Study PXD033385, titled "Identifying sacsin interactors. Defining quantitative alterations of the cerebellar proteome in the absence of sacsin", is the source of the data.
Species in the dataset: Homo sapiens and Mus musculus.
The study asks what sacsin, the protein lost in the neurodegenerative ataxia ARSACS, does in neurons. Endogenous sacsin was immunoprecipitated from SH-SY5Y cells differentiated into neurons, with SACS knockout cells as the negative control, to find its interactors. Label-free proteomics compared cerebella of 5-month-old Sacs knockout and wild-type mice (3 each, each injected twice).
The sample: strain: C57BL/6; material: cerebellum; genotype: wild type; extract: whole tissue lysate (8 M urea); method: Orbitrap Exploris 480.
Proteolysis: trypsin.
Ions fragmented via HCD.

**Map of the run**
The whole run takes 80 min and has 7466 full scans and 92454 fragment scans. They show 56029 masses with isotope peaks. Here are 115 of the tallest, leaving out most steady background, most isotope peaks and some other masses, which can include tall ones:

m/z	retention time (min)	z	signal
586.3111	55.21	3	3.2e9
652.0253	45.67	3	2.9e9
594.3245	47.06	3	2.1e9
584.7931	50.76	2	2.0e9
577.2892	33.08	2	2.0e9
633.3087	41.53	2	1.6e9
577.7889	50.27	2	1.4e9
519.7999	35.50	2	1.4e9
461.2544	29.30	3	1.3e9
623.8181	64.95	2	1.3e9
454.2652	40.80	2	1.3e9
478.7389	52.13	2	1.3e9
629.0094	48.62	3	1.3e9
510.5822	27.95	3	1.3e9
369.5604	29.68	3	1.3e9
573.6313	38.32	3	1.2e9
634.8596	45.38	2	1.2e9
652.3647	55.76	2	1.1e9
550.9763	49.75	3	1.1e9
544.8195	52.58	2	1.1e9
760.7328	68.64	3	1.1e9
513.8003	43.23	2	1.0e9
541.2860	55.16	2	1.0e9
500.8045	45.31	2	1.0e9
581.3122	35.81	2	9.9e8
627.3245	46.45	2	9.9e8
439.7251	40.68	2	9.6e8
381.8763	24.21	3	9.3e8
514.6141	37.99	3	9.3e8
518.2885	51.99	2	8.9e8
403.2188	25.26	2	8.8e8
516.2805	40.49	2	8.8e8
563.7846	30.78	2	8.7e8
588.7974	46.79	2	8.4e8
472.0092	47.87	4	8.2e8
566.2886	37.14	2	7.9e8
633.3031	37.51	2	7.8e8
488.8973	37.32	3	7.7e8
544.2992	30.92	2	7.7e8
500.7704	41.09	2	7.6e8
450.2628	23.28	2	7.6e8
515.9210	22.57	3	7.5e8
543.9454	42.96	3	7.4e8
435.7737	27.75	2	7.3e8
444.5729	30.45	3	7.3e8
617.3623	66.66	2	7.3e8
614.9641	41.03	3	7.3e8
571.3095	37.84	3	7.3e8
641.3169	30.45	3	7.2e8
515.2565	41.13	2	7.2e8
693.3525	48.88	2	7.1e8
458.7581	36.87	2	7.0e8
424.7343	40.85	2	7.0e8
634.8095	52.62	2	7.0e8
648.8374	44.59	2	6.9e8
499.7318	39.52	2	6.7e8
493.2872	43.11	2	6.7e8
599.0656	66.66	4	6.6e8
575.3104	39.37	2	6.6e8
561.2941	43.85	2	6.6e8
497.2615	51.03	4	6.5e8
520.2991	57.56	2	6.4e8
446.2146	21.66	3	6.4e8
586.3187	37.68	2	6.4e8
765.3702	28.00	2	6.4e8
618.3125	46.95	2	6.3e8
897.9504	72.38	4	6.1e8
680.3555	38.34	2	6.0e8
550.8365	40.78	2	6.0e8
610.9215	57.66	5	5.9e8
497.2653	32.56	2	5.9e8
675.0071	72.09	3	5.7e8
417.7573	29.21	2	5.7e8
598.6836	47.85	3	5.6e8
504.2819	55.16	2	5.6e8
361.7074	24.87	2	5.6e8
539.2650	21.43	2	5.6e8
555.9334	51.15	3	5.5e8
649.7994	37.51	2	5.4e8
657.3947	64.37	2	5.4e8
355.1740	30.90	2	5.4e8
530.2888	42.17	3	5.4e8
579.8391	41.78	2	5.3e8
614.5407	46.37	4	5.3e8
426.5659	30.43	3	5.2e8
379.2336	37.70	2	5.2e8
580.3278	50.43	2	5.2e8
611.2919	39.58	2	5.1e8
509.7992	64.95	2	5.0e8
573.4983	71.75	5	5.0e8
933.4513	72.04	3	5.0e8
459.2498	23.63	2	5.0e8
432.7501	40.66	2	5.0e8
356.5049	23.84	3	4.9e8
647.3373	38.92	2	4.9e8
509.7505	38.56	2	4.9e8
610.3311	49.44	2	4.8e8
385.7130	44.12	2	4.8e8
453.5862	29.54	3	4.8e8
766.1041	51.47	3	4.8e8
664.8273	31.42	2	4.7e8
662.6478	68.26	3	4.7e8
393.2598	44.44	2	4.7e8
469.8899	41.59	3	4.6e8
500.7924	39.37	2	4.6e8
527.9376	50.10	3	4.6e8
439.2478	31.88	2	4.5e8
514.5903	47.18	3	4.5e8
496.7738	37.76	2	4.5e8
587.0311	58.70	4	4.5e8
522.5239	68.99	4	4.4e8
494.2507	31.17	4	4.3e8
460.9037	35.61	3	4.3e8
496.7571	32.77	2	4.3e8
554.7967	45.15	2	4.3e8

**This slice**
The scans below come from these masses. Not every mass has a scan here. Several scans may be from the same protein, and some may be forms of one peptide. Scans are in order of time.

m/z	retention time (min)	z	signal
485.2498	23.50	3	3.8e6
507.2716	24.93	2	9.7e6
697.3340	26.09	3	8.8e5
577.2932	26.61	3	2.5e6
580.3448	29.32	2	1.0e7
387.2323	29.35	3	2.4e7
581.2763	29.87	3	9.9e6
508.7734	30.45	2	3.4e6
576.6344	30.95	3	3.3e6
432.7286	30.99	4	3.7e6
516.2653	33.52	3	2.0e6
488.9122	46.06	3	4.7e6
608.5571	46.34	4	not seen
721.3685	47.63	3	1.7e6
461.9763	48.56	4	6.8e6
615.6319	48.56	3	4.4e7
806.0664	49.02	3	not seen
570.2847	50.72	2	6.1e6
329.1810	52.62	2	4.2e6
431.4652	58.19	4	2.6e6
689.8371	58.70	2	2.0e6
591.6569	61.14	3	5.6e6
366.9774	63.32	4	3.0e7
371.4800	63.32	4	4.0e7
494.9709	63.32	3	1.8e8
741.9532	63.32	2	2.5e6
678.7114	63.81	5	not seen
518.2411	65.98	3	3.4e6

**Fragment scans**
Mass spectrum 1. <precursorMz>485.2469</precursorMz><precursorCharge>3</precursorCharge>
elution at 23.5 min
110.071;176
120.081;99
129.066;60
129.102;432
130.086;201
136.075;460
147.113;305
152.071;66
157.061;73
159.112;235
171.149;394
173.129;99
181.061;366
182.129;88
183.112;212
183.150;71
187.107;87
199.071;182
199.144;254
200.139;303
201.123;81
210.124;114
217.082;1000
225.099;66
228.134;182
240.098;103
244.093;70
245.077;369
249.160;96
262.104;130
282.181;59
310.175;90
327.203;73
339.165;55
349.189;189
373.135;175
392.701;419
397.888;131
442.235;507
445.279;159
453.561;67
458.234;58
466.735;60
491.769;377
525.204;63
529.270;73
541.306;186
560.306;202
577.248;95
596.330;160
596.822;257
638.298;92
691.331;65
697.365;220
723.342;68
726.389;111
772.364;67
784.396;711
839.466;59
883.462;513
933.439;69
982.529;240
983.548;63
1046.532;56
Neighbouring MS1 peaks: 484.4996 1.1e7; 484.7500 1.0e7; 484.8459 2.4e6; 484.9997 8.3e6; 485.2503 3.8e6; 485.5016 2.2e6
Peak labels: 110.071: imm H, 129.102: y1-H2O+, 130.086: y1-NH3+, 147.113: y1+, 159.112: internal-VS-CO, 171.149: internal-VV-CO, 187.107: internal-VS, 199.144: internal-VV, 200.139: internal-QV-CO, 217.082: a2+, 225.099: internal-SH, 228.134: internal-QV, 245.077: b2+, 327.203: internal-QVV, 349.189: y6++, 373.135: b3+, 392.701: y7++, 442.235: y8++, 445.279: y4+, 491.769: y9++, 541.306: y10++, 560.306: y5+, 596.330: y11-H2O++, 596.822: y11-NH3++, 697.365: y6+, 784.396: y7+, 883.462: y8+, 982.529: y9+
Rank 1: DEQVVVSHDANLK
Confidence: 99%

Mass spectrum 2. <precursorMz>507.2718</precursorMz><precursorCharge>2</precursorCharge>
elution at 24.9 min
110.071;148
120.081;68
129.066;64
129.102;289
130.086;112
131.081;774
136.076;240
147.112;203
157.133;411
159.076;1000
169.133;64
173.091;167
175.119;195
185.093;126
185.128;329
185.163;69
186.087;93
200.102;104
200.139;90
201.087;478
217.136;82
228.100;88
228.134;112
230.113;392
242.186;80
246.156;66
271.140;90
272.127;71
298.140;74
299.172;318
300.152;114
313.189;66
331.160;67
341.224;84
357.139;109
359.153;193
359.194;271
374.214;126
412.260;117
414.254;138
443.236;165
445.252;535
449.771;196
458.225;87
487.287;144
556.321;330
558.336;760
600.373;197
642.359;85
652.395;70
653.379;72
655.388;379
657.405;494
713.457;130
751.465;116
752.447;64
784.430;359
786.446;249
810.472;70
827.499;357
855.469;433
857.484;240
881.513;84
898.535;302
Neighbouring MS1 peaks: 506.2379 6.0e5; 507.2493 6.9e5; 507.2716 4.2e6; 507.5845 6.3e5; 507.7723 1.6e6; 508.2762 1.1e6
Peak labels: 129.066: a2+, 175.119: y1+, 200.102: a3+, 228.100: b3+, 246.156: y2+, 271.140: internal-AQA, 313.189: internal-IAQ, 357.139: b4+, 374.214: y3+, 445.252: y4+, 558.336: y5+, 657.405: y6+, 786.446: y7+, 857.484: y8+
Rank 1: SS[Dehydrated]AEVIAQAR
Confidence: 45%
Lower-ranked matches: S[Dehydrated]SAEVIAQAR 45%

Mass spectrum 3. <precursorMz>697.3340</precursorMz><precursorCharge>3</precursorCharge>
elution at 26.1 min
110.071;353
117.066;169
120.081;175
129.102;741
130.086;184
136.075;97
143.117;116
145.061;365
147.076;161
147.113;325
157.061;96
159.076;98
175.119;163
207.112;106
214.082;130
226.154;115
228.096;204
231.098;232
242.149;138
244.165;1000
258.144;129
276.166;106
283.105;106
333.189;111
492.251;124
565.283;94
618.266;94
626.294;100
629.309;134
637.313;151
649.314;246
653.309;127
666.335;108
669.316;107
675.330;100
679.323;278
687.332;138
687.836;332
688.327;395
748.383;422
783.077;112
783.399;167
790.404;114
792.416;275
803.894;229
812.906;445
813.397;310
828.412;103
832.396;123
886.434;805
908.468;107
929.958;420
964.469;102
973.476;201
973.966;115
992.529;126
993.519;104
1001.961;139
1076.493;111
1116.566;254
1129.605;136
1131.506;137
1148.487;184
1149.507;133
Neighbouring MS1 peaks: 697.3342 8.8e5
Peak labels: 110.071: imm H, 117.066: a2+, 120.081: imm F, 129.102: y1-H2O+, 130.086: y1-NH3+, 145.061: b2+, 147.113: y1+, 214.082: b3-H2O+, 258.144: y2-H2O+, 492.251: y4+, 618.266: b11++, 629.309: y5+, 649.314: y16+++, 748.383: y12++, 803.894: y13-H2O++, 812.906: y13++, 886.434: y14++, 929.958: y15++, 964.469: y16-H2O++, 973.476: y16++, 992.529: y8+, 1129.605: y9+
Rank 1: SGSSFETQHHHLLHCLEK
Confidence: 99%

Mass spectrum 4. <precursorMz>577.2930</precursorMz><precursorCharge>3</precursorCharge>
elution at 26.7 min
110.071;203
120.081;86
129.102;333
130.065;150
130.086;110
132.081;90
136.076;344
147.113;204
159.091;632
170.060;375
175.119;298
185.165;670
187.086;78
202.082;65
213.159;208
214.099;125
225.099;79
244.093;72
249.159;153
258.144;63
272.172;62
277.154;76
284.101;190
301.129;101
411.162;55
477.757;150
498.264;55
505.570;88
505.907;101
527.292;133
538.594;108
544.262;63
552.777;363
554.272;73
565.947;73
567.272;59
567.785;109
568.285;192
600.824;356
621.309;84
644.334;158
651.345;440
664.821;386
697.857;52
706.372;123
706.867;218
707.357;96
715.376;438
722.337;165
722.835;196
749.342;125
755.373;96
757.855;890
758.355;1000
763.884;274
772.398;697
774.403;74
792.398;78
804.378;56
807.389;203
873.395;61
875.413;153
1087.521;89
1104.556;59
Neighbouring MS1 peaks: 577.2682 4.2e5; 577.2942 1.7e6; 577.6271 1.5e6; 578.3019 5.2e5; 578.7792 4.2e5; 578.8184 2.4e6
Peak labels: 110.071: imm H, 120.081: imm F, 136.076: imm Y, 159.091: imm W, 175.119: y1+, 225.099: internal-SH, 284.101: b2-NH3+, 301.129: b2+, 477.757: y7++, 527.292: y8++, 600.824: y9++, 651.345: y10++, 706.372: y11-H2O++, 706.867: y11-NH3++, 715.376: y11++, 758.355: b6-H2O+, 763.884: y12-NH3++, 772.398: y12++, 774.403: y6-NH3+
Rank 1: WNQTFVYSHVHRR
Confidence: 99%

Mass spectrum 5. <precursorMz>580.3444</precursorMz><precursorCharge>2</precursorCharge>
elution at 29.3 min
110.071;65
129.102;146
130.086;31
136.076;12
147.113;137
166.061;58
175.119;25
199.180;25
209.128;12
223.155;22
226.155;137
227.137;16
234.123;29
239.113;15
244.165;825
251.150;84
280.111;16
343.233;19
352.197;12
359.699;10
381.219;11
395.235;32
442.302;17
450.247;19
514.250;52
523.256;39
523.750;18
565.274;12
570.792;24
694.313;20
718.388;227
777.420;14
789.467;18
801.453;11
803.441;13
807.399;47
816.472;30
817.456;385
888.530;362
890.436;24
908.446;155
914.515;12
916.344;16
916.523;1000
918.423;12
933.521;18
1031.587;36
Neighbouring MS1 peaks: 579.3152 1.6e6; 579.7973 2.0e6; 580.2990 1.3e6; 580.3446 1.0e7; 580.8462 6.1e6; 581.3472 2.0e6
Peak labels: 129.102: y1-H2O+, 130.086: y1-NH3+, 136.076: imm Y, 147.113: y1+, 199.180: a2+, 226.155: y2-H2O+, 227.137: y2-NH3+, 244.165: y2+, 343.233: y3+, 359.699: b6++, 442.302: y4+, 450.247: b8-NH3++, 718.388: b6+, 817.456: b7+, 888.530: a8+, 916.523: b8+, 933.521: y8+
Rank 1: LLYRGDVVPK
Confidence: 98%

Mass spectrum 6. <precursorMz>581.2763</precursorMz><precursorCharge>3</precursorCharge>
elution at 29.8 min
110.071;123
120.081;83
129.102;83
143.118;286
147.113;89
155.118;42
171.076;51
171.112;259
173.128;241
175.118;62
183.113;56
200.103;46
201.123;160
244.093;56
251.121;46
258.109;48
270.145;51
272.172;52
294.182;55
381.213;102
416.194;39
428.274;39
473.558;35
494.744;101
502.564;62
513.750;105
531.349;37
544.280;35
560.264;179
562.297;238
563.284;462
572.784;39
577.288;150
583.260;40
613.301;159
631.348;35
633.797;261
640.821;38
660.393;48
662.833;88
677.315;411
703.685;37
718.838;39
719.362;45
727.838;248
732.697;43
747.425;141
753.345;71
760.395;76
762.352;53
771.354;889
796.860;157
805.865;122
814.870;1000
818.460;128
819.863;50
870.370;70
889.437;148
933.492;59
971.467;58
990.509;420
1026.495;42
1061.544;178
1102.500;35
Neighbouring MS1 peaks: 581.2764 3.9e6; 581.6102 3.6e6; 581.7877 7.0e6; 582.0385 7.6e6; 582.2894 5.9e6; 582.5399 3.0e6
Peak labels: 120.081: imm F, 173.128: a2+, 175.118: y1+, 183.113: b2-H2O+, 201.123: b2+, 258.109: internal-EQ, 270.145: b3-H2O+, 272.172: y2+, 428.274: y3+, 494.744: y8++, 560.264: y9++, 633.797: y10++, 677.315: y11++, 718.838: y12-H2O++, 727.838: y12++, 762.352: y13-H2O++, 771.354: y13++, 805.865: y14-H2O++, 814.870: y14++, 1102.500: y9-NH3+
Rank 1: LSSTSFMSEQSERPR
Confidence: 99%
Likely co-fragmented peptide: QSAERNSNLVGAAHEELQQSR, charge 4, m/z 581.79; its peaks: 631.348: y5+, 760.395: y6+, 889.437: y7+, 1026.495: y8+

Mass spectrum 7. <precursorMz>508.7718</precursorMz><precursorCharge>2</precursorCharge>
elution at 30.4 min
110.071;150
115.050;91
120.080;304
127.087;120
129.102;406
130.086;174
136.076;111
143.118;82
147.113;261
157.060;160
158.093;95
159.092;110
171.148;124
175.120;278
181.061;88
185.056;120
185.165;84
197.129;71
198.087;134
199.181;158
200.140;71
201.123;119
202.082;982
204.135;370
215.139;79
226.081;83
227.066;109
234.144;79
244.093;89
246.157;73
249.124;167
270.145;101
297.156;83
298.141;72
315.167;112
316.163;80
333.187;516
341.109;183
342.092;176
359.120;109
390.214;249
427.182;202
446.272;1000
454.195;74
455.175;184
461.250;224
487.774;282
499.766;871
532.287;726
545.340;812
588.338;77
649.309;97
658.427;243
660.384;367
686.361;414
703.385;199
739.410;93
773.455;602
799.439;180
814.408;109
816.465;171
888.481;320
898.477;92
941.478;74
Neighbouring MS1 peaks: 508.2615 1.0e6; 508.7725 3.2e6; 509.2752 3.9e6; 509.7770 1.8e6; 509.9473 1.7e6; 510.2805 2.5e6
Peak labels: 158.093: y1-NH3+, 175.120: y1+, 201.123: internal-IS, 226.081: b2-H2O+, 227.066: b2-NH3+, 244.093: b2+, 246.157: y2+, 316.163: y3-NH3+, 333.187: y3+, 341.109: b3-H2O+, 342.092: b3-NH3+, 359.120: b3+, 446.272: y4+, 454.195: b4-H2O+, 455.175: b4-NH3+, 499.766: precursor-H2O++, 545.340: y5+, 658.427: y6+, 773.455: y7+, 888.481: y8+
Rank 1: QDDLVISAR
Confidence: 99%

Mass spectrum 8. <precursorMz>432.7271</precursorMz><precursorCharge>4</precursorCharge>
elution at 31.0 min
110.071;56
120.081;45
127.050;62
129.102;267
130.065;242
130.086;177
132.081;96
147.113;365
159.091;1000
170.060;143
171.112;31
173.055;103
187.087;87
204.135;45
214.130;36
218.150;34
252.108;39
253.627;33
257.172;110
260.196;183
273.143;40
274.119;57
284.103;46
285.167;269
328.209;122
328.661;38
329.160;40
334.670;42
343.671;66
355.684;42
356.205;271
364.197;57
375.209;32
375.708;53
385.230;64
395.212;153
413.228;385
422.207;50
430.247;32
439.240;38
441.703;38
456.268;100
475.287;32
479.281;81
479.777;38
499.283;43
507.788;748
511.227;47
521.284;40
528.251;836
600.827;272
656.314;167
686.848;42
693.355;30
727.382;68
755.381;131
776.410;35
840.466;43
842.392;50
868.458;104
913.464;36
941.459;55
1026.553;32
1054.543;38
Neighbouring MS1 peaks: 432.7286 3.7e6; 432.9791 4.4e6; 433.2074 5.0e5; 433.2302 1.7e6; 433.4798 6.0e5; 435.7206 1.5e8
Peak labels: 129.102: y1-H2O+, 130.086: y1-NH3+, 147.113: y1+, 159.091: imm W, 173.055: internal-GD, 214.130: b2+, 257.172: a3+, 260.196: y2+, 285.167: b3+, 328.209: a4+, 356.205: b4+, 385.230: a5+, 395.212: b5-H2O+, 413.228: b5+, 479.281: y8++, 507.788: y9++, 511.227: b6-NH3+, 528.251: b6+, 600.827: y10++, 686.848: y12++
Rank 1: RGAAGDWGERANQVLK
Confidence: 99%

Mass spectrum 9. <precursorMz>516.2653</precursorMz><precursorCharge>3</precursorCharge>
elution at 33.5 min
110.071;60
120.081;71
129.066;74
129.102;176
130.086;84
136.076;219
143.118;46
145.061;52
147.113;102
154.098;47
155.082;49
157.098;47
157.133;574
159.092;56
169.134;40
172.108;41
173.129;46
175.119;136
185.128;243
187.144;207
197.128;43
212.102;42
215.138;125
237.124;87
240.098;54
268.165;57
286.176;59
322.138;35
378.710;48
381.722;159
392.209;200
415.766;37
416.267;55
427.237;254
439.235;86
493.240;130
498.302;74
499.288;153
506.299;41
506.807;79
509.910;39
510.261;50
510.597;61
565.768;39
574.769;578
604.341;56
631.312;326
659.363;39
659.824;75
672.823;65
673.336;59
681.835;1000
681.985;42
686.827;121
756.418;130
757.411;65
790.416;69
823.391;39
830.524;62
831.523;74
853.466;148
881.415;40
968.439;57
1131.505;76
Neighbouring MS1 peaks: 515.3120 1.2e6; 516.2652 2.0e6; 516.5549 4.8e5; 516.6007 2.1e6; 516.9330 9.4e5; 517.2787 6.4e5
Peak labels: 136.076: imm Y, 157.133: a2+, 175.119: y1+, 185.128: b2+, 187.144: internal-LT-CO, 197.128: internal-LT-H2O, 215.138: internal-LT, 268.165: b3-H2O+, 286.176: b3+, 392.209: y6++, 493.240: y8++, 510.261: precursor-H2O+++, 510.597: precursor-H2O+++ isotope, 565.768: y9-H2O++, 574.769: y9++, 631.312: y10++, 672.823: y11-H2O++, 681.835: y11++, 881.415: y7-NH3+, 968.439: y8-NH3+, 1131.505: y9-NH3+
Rank 1: ALTLYSDRYTTSR
Confidence: 99%

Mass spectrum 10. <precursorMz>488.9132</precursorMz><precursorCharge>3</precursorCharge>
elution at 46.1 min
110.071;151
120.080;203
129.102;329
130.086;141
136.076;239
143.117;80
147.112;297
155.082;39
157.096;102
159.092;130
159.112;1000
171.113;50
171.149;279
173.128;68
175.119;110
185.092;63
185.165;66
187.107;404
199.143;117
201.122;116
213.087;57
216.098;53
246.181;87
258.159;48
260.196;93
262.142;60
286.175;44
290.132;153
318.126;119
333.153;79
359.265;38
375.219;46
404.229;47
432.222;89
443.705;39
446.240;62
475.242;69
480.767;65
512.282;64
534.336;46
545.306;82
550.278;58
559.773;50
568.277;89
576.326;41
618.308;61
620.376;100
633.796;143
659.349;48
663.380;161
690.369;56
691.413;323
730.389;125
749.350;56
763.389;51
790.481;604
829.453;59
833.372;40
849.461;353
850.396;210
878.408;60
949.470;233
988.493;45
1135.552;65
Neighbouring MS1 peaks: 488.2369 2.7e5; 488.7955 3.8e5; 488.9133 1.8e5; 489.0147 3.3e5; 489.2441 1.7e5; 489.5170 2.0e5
Peak labels: 129.102: y1-H2O+, 130.086: y1-NH3+, 147.112: y1+, 159.092: imm W, 171.149: a2+, 199.143: b2+, 475.242: y7++, 568.277: y8++, 576.326: y4+, 633.796: y9++, 690.369: y5+, 833.372: y6-NH3+, 850.396: y6+, 949.470: y7+, 1135.552: y8+
Rank 1: VVMWVC[Carbamidomethyl]NLC[Carbamidomethyl]RK
Confidence: 99%
Likely co-fragmented peptide: SVVANFIVK, charge 2, m/z 488.79; its peaks: 187.107: b2+, 246.181: y2+, 286.175: b3+, 359.265: y3+, 620.376: y5+, 691.413: y6+, 790.481: y7+

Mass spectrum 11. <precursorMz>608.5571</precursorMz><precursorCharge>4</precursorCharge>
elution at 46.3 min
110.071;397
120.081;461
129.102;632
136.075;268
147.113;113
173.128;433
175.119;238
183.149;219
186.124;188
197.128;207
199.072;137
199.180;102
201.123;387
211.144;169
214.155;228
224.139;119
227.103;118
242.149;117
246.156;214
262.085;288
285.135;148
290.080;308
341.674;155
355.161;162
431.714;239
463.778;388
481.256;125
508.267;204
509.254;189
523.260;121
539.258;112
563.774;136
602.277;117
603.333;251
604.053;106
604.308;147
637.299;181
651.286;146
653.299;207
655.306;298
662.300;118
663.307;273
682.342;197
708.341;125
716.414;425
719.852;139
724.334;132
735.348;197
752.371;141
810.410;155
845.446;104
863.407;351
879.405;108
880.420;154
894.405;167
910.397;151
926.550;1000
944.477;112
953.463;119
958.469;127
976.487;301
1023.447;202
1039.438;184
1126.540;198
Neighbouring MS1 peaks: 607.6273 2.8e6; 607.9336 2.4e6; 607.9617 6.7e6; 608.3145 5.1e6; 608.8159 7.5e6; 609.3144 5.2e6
Peak labels: none made
Rank 1: unidentified

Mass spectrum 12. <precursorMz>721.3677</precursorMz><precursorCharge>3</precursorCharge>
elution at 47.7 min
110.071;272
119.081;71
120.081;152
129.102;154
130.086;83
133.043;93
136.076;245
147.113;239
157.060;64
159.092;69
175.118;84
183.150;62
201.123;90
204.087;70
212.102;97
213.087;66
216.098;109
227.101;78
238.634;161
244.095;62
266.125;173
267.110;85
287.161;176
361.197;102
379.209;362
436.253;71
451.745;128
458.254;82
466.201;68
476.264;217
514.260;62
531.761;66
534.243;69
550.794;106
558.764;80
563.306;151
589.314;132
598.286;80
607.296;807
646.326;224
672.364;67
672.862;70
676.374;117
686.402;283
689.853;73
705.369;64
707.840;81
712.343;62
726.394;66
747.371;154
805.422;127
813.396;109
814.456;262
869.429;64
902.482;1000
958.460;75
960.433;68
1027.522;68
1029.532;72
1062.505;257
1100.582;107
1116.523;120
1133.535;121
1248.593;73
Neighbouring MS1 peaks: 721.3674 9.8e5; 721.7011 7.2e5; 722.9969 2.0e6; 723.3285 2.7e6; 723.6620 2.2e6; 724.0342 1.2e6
Peak labels: 110.071: imm H, 129.102: y1-H2O+, 130.086: y1-NH3+, 133.043: imm C(cam), 147.113: y1+, 201.123: internal-LS, 216.098: internal-TN, 227.101: internal-PE, 238.634: b4++, 266.125: b2+, 287.161: b5++, 361.197: b3-H2O+, 379.209: b3+, 436.253: internal-QLPP, 451.745: y8++, 458.254: b8++, 476.264: b4+, 531.761: y9++, 550.794: b10++, 558.764: y10-NH3++, 563.306: y5+, 676.374: y6+, 686.402: b6+, 805.422: y7+, 814.456: b7+, 902.482: y8+, 1029.532: b9+, 1062.505: y9+, 1100.582: b10+, 1116.523: y10-NH3+, 1133.535: y10+
Rank 1: HQLPPLQTNAC[Carbamidomethyl]PELSSLEK
Confidence: 99%

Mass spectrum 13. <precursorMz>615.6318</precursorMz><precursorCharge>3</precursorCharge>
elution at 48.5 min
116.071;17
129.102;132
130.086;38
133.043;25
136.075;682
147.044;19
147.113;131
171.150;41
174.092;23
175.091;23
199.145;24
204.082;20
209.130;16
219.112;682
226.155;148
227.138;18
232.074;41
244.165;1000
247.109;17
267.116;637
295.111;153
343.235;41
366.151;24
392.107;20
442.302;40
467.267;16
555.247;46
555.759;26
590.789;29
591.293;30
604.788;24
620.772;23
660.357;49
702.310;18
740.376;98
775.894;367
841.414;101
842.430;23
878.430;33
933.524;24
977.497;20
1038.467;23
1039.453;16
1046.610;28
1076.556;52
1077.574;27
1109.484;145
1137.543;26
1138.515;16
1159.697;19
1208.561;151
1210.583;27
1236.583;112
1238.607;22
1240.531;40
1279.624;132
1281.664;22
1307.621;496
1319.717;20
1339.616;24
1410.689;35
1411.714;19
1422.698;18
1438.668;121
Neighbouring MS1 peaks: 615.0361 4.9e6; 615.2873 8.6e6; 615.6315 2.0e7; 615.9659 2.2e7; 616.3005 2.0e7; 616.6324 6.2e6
Relative to scan 5, this peptide measures about 685.20 Da heavier. Recurring here: scan 5's y1+, y2+, y3+, y4+ and y8+. Shifted by that mass, divided by the ion's charge: scan 5's b6++ to 702.310 (b11++ here).
Peak labels: 129.102: y1-H2O+, 130.086: y1-NH3+, 133.043: imm C(cam), 136.075: imm Y, 147.113: y1+, 171.150: internal-VV-CO, 199.145: internal-VV, 204.082: internal-AC[Carbamidomethyl]-CO, 226.155: y2-H2O+, 227.138: y2-NH3+, 232.074: internal-AC[Carbamidomethyl], 244.165: y2+, 267.116: a2+, 295.111: b2+, 343.235: y3+, 366.151: b3+, 392.107: internal-AC[Carbamidomethyl]C[Carbamidomethyl], 442.302: y4+, 467.267: y8++, 660.357: y11++, 702.310: b11++, 740.376: y12++, 775.894: y13++, 841.414: y14++, 933.524: y8+, 1046.610: y9+, 1159.697: y10+, 1319.717: y11+
Rank 1: YMAC[Carbamidomethyl]C[Carbamidomethyl]LLYRGDVVPK
Confidence: 99%

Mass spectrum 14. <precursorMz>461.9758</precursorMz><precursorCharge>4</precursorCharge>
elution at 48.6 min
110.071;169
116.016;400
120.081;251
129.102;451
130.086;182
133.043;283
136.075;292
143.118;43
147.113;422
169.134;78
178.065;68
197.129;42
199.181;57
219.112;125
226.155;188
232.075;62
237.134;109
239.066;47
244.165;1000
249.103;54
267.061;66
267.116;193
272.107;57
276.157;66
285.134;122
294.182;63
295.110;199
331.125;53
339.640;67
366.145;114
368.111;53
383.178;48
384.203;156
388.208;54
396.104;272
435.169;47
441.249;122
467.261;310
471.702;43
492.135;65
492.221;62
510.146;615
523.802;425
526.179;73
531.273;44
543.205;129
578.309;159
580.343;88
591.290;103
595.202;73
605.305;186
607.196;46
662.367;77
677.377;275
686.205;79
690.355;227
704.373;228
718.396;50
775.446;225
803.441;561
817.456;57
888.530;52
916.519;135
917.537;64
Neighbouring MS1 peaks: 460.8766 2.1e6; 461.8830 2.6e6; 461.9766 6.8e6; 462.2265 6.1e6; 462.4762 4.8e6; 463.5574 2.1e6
Same neutral mass as scan 13, at another charge and at about the same time. The peaks in common include scan 13's b2+, b3+, y1+, y2+ and y8++.
Peak labels: 129.102: y1-H2O+, 130.086: y1-NH3+, 133.043: imm C(cam), 136.075: imm Y, 147.113: y1+, 226.155: y2-H2O+, 244.165: y2+, 267.116: a2+, 295.110: b2+, 366.145: b3+, 467.261: y8++, 492.221: internal-YRGD, 523.802: y9++, 526.179: b4+, 580.343: y10++, 686.205: b5+
Rank 1: YMAC[Carbamidomethyl]C[Carbamidomethyl]LLYRGDVVPK
Confidence: 99%

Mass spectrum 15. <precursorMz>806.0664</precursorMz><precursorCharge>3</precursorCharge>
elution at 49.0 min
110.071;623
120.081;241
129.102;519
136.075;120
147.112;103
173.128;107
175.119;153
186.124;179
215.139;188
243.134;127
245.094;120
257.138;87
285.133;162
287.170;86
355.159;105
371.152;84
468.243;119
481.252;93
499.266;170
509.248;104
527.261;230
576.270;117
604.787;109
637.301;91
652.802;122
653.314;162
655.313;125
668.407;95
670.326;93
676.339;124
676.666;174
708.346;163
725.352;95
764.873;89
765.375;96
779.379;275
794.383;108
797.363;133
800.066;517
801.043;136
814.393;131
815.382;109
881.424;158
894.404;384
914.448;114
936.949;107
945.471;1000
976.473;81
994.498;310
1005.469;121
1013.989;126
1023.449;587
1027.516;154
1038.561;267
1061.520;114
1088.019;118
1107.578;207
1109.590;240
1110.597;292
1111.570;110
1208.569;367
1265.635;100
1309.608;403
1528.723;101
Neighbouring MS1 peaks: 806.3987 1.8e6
Peak labels: 110.071: imm H, 120.081: imm F, 136.075: imm Y, 175.119: y1+, 186.124: internal-GK, 215.139: a2+, 243.134: b2+, 257.138: internal-FH-CO, 285.133: internal-FH, 287.170: internal-TGK, 355.159: internal-PEQ, 468.243: internal-PEQL, 499.266: a4+, 509.248: b4-H2O+, 527.261: b4+, 576.270: y10++, 604.787: y11++, 637.301: y5+, 655.313: y12++, 676.339: y18+++, 708.346: y6+, 779.379: y7+, 800.066: precursor-H2O+++, 881.424: b7+, 894.404: y8+, 936.949: y17-NH3++, 945.471: y17++, 976.473: b8-H2O+, 994.498: b8+, 1005.469: y18-NH3++, 1013.989: y18++, 1023.449: y9+, 1107.578: b9+, 1208.569: y11+, 1265.635: b11+, 1309.608: y12+
Rank 1: Q[Deamidated]LFHPEQLITGKEDAANNYAR
Confidence: 98%

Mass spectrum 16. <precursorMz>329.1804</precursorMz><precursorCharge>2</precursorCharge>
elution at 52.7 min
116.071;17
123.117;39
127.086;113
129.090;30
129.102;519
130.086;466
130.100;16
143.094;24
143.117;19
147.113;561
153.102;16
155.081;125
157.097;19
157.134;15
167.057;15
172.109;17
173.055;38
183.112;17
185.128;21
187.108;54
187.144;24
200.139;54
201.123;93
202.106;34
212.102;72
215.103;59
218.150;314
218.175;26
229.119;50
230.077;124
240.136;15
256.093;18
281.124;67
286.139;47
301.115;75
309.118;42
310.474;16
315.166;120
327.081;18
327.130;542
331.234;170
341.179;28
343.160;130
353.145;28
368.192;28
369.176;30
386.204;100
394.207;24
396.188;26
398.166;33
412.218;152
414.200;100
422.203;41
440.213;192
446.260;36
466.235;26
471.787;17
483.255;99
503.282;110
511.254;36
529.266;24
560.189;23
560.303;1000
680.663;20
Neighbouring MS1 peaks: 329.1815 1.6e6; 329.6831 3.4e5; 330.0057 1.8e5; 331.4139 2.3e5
Peak labels: 127.086: a2+, 129.102: y1-H2O+, 130.086: y1-NH3+, 147.113: y1+, 155.081: b2+, 157.134: internal-LA-CO, 173.055: internal-GD, 185.128: internal-LA, 200.139: y2-H2O+, 201.123: y2-NH3+, 212.102: b3+, 218.150: y2+, 229.119: internal-DL, 230.077: internal-GGD, 286.139: internal-GDL, 309.118: b4-H2O+, 327.130: b4+, 331.234: y3+, 343.160: internal-GGDL, 412.218: a5+, 422.203: b5-H2O+, 440.213: b5+, 446.260: y4+, 483.255: a6+, 503.282: y5+, 511.254: b6+, 560.303: y6+
Rank 1: PGGDLAK
Confidence: 99%

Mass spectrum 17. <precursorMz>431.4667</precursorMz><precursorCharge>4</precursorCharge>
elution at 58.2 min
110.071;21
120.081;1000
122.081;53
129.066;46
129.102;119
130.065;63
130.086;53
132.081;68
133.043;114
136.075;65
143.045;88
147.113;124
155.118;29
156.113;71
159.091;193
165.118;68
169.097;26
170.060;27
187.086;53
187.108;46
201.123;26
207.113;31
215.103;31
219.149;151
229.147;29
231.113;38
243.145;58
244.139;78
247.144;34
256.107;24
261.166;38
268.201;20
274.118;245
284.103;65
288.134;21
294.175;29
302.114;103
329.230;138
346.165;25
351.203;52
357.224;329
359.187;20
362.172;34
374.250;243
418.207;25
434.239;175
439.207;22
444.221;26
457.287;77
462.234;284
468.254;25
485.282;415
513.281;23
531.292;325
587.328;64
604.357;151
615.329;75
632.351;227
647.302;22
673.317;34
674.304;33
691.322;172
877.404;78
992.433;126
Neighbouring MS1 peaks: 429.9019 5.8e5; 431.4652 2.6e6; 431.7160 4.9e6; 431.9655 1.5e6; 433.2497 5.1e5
Peak labels: 120.081: imm F, 129.102: y1-H2O+, 130.086: y1-NH3+, 133.043: imm C(cam), 147.113: y1+, 159.091: imm W, 187.108: internal-VD-CO, 201.123: internal-SI, 215.103: internal-VD, 219.149: internal-FV-CO, 243.145: b4++, 244.139: b2+, 247.144: internal-FV, 274.118: internal-DW-CO, 288.134: internal-T[Dehydrated]GF, 302.114: internal-DW, 329.230: a3+, 346.165: y6++, 351.203: y3+, 357.224: b3+, 362.172: internal-FVD, 434.239: y4+, 439.207: y7++, 457.287: a4+, 468.254: b4-NH3+, 485.282: b4+, 513.281: y5-H2O+, 531.292: y5+, 604.357: a5+, 615.329: b5-NH3+, 632.351: b5+, 673.317: y6-H2O+, 691.322: y6+, 877.404: y7+, 992.433: y8+
Rank 1: RSIQFVDWC[Carbamidomethyl]PT[Dehydrated]GFK
Confidence: 90%

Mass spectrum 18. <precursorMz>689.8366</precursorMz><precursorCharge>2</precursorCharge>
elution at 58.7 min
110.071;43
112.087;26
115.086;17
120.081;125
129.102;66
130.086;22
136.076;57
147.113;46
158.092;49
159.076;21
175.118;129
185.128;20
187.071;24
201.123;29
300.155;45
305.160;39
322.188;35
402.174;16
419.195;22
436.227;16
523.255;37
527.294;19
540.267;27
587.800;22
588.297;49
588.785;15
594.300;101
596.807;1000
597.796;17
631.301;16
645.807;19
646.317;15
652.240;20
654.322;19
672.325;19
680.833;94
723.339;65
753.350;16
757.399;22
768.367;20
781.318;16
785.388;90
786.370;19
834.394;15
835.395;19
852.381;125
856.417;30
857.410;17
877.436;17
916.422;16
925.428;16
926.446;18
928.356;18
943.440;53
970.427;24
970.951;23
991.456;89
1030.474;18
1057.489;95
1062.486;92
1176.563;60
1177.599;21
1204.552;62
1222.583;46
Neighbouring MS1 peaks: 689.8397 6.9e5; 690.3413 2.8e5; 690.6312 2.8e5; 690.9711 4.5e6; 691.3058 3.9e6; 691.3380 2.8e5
Peak labels: 112.087: imm R-NH3, 120.081: imm F, 158.092: y1-NH3+, 159.076: a2+, 175.118: y1+, 185.128: internal-IA, 187.071: b2+, 300.155: b3+, 305.160: y2-NH3+, 322.188: y2+, 436.227: y3+, 523.255: y4+, 527.294: b5+, 540.267: y9++, 587.800: y10-H2O++, 588.297: y10-NH3++, 594.300: y5+, 596.807: y10++, 645.807: y11-NH3++, 654.322: y11++, 680.833: precursor-H2O++, 723.339: y6+, 785.388: b7+, 852.381: y7+, 856.417: b8+, 925.428: b9-H2O+, 943.440: b9+, 991.456: y8-NH3+, 1057.489: b10+, 1062.486: y9-NH3+, 1176.563: a11+, 1204.552: b11+
Rank 1: ADIAREEASNFR
Confidence: 99%

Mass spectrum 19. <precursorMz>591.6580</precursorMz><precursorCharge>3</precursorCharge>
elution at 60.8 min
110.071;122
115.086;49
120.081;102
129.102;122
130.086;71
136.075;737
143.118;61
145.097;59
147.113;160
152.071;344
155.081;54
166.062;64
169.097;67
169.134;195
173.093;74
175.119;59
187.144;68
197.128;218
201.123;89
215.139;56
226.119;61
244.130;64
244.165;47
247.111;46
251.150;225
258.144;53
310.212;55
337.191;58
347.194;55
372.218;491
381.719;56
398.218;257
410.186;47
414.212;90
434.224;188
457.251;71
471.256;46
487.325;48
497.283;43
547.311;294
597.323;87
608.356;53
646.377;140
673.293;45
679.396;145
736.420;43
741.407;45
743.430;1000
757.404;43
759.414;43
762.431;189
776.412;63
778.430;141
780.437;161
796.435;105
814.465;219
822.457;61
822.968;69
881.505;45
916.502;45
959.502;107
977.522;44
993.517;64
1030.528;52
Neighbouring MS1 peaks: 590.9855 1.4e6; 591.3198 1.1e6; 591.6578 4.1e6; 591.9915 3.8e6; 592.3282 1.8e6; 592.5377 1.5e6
Peak labels: none made
Rank 1: unassigned

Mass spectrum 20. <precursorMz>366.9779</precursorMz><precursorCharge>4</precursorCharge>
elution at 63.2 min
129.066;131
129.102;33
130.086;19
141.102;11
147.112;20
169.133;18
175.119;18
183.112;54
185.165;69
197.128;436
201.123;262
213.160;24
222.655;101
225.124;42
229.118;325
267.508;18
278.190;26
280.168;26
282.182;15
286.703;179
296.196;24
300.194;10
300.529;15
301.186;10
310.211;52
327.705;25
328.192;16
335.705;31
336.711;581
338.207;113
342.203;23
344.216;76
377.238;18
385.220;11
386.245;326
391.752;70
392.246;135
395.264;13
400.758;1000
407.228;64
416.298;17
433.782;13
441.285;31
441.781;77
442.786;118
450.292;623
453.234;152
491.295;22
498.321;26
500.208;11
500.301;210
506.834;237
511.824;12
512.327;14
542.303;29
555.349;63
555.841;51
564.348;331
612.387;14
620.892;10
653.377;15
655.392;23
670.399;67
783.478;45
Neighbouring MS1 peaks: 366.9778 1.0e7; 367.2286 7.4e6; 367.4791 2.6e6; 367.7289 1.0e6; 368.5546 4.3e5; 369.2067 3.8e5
Peak labels: 129.102: y1-H2O+, 130.086: y1-NH3+, 147.112: y1+, 185.165: internal-LV-CO, 197.128: a2+, 201.123: internal-ID-CO, 213.160: internal-LV, 225.124: b2+, 229.118: internal-ID, 267.508: y6+++, 278.190: y4-NH3++, 286.703: y4++, 300.529: y7+++, 310.211: a3+, 335.705: y5-NH3++, 338.207: b3+, 342.203: internal-IID, 344.216: y5++, 385.220: internal-LDR, 391.752: y6-H2O++, 392.246: y6-NH3++, 400.758: y6++, 416.298: y3+, 441.285: y7-H2O++, 441.781: y7-NH3++, 450.292: y7++, 453.234: b4+, 498.321: y8-NH3++, 506.834: y8++, 564.348: y9++, 620.892: y10++, 670.399: y5-NH3+, 783.478: y6-NH3+
Rank 1: [Glu->pyro-Glu]-EIIDLVLDRIRK
Confidence: 75%

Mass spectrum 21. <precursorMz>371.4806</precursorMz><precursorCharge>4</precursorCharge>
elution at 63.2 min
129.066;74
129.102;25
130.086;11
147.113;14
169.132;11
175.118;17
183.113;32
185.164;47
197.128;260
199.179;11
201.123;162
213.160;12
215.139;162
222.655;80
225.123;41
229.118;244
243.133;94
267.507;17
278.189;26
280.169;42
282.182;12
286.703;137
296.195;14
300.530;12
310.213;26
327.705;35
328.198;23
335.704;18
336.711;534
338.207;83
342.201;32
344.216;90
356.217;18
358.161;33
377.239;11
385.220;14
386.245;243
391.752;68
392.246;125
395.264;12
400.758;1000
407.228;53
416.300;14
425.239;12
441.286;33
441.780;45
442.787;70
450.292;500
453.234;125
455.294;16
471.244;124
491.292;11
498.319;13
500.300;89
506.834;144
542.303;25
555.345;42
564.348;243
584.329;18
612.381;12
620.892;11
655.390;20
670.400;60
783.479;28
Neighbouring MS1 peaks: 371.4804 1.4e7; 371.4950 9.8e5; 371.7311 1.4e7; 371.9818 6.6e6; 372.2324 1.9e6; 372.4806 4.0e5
Peak labels: 129.102: y1-H2O+, 130.086: y1-NH3+, 147.113: y1+, 185.164: internal-LV-CO, 201.123: internal-ID-CO, 213.160: internal-LV, 215.139: a2+, 225.123: b2-H2O+, 229.118: internal-ID, 243.133: b2+, 267.507: y6+++, 278.189: y4-NH3++, 286.703: y4++, 300.530: y7+++, 335.704: y5-NH3++, 338.207: b3-H2O+, 342.201: internal-IID, 344.216: y5++, 356.217: b3+, 385.220: internal-LDR, 391.752: y6-H2O++, 392.246: y6-NH3++, 400.758: y6++, 416.300: y3+, 441.286: y7-H2O++, 441.780: y7-NH3++, 450.292: y7++, 453.234: b4-H2O+, 471.244: b4+, 498.319: y8-NH3++, 506.834: y8++, 555.345: y9-H2O++, 564.348: y9++, 584.329: b5+, 612.381: y10-NH3++, 620.892: y10++, 670.400: y5-NH3+, 783.479: y6-NH3+
Rank 1: EIIDLVLDRIRK
Confidence: 99%

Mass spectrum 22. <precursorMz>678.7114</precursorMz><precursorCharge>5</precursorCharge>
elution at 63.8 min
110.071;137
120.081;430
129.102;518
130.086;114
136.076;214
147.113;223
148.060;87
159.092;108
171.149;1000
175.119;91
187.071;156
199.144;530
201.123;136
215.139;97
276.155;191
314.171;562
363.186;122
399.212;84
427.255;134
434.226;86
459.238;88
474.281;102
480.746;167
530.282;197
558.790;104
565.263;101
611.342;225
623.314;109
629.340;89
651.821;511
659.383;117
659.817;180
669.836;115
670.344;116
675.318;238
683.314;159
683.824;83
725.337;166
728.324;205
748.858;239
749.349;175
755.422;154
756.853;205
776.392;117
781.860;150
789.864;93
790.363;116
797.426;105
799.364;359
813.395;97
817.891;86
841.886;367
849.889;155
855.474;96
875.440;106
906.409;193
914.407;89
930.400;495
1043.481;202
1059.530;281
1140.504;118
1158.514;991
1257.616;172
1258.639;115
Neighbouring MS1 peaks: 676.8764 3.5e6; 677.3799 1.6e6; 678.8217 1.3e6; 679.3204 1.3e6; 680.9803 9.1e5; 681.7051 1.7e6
Peak labels: 110.071: imm H, 120.081: imm F, 129.102: y1-H2O+, 130.086: y1-NH3+, 136.076: imm Y, 147.113: y1+, 159.092: imm W, 276.155: y2+, 399.212: b6++, 474.281: b4+, 480.746: b7++, 530.282: b8++, 558.790: b9++, 611.342: b5+, 623.314: b10++, 651.821: b11++, 683.314: y12++, 756.853: y13++, 781.860: b13++, 797.426: b6+, 817.891: y15-CH4SO++, 849.889: y15++, 914.407: y16++, 930.400: b16-H2O++
Rank 1: RAFVHWYVGEGMEEGEFSEAREDM[Oxidation]AALEK
Confidence: 60%
Lower-ranked matches: RAFVHWYVGEGM[Oxidation]EEGEFSEAREDMAALEK 35%
Likely co-fragmented peptide: VVDLMAYMASKE, charge 2, m/z 678.83; its peaks: 148.060: y1+, 199.144: b2+, 314.171: b3+, 363.186: y3+, 427.255: b4+, 434.226: y4+, 565.263: y5+, 728.324: y6+, 799.364: y7+, 1158.514: y10+

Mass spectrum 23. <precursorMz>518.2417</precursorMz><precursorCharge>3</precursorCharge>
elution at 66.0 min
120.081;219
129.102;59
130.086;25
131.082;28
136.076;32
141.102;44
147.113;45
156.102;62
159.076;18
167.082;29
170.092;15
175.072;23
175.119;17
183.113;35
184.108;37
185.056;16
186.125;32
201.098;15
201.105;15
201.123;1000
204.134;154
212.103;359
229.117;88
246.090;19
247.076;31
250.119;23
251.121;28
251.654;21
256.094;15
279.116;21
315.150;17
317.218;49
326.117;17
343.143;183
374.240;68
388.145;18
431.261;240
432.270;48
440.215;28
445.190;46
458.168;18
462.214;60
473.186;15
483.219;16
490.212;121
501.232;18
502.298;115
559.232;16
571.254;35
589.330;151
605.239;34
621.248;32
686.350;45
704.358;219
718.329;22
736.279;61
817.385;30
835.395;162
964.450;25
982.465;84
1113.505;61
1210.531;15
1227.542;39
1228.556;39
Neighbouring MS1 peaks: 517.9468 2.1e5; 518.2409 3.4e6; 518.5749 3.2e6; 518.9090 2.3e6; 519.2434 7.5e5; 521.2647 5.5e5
Peak labels: 120.081: imm F, 129.102: y1-H2O+, 130.086: y1-NH3+, 131.082: internal-SA-CO, 147.113: y1+, 159.076: internal-SA, 184.108: internal-PN-CO, 186.125: y2-H2O+, 201.123: a2+, 204.134: y2+, 212.103: internal-PN, 229.117: b2+, 246.090: internal-NM, 247.076: internal-MD, 251.121: internal-MF-CO, 251.654: y6++, 279.116: internal-MF, 317.218: y3+, 343.143: internal-PNM, 374.240: y4+, 431.261: y5+, 440.215: b4+, 483.219: y10-NH3++, 490.212: internal-PNMF, 502.298: y6+, 571.254: b5+, 589.330: y7+, 621.248: internal-PNMFM, 686.350: y8-H2O+, 704.358: y8+, 718.329: b6+, 736.279: internal-PNMFMD, 817.385: y9-H2O+, 835.395: y9+, 964.450: y10-H2O+, 982.465: y10+, 1113.505: y11+, 1210.531: y12-NH3+, 1227.542: y12+
Rank 1: DIPNMFMDSAGGLGK
Confidence: 99%

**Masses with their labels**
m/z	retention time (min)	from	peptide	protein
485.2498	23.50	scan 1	DEQVVVSHDANLK	Gdpd1
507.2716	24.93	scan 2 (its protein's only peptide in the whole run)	SS[Dehydrated]AEVIAQAR (site uncertain)	DPYSL2 (rests on one peptide)
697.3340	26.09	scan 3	SGSSFETQHHHLLHCLEK	Kcnd2
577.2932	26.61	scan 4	WNQTFVYSHVHRR	Rims1
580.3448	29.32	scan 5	LLYRGDVVPK	Tuba1b (or a close relative)
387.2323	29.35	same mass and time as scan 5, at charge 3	LLYRGDVVPK	Tuba1b (or a close relative)
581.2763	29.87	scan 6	LSSTSFMSEQSERPR	Rims1
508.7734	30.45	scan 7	QDDLVISAR	Dagla
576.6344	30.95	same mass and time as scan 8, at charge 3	RGAAGDWGERANQVLK	Nolc1
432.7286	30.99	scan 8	RGAAGDWGERANQVLK	Nolc1
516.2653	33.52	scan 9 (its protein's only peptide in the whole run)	ALTLYSDRYTTSR	Saraf (rests on one peptide)
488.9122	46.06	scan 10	VVMWVC[Carbamidomethyl]NLC[Carbamidomethyl]RK	Rims1
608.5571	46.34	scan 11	unassigned	-
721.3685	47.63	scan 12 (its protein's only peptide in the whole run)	HQLPPLQTNAC[Carbamidomethyl]PELSSLEK	Hexim1 (rests on one peptide)
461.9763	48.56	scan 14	YMAC[Carbamidomethyl]C[Carbamidomethyl]LLYRGDVVPK	Tuba1b (or a close relative)
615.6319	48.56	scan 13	YMAC[Carbamidomethyl]C[Carbamidomethyl]LLYRGDVVPK	Tuba1b (or a close relative)
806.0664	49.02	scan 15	Q[Deamidated]LFHPEQLITGKEDAANNYAR	Tuba1b (or a close relative)
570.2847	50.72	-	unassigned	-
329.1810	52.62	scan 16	PGGDLAK	Tuba1b (or a close relative)
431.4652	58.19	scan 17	RSIQFVDWC[Carbamidomethyl]PT[Dehydrated]GFK	Tuba1b (or a close relative)
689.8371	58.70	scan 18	ADIAREEASNFR	Psma3
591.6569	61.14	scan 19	unassigned	-
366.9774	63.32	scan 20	[Glu->pyro-Glu]-EIIDLVLDRIRK (uncertain)	Tuba1b (or a close relative), if the peptide is right
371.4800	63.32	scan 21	EIIDLVLDRIRK	Tuba1b (or a close relative)
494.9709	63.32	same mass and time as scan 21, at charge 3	EIIDLVLDRIRK	Tuba1b (or a close relative)
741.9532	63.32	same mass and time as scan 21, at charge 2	EIIDLVLDRIRK	Tuba1b (or a close relative)
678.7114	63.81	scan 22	RAFVHWYVGEGMEEGEFSEAREDM[Oxidation]AALEK (site uncertain)	Tuba1b (or a close relative)
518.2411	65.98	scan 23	DIPNMFMDSAGGLGK	Erlin2

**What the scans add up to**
- Scans 4, 6 and 10: 3 peptides of Regulating synaptic membrane exocytosis protein 1 (Rims1, Q99NE5). These scans cover residues 180-190, 644-656 and 1130-1144 of its 1463 residues.
- Scans 5, 13, 14, 15, 16, 17, 21 and 22: 7 peptides of Tubulin alpha-1B chain (Tuba1b, P05213). These scans cover residues 85-105, 113-124, 312-326, 339-352, 364-370 and 402-430 of its 451 residues. Each could also come from a close relative. Scan 20 may belong here too.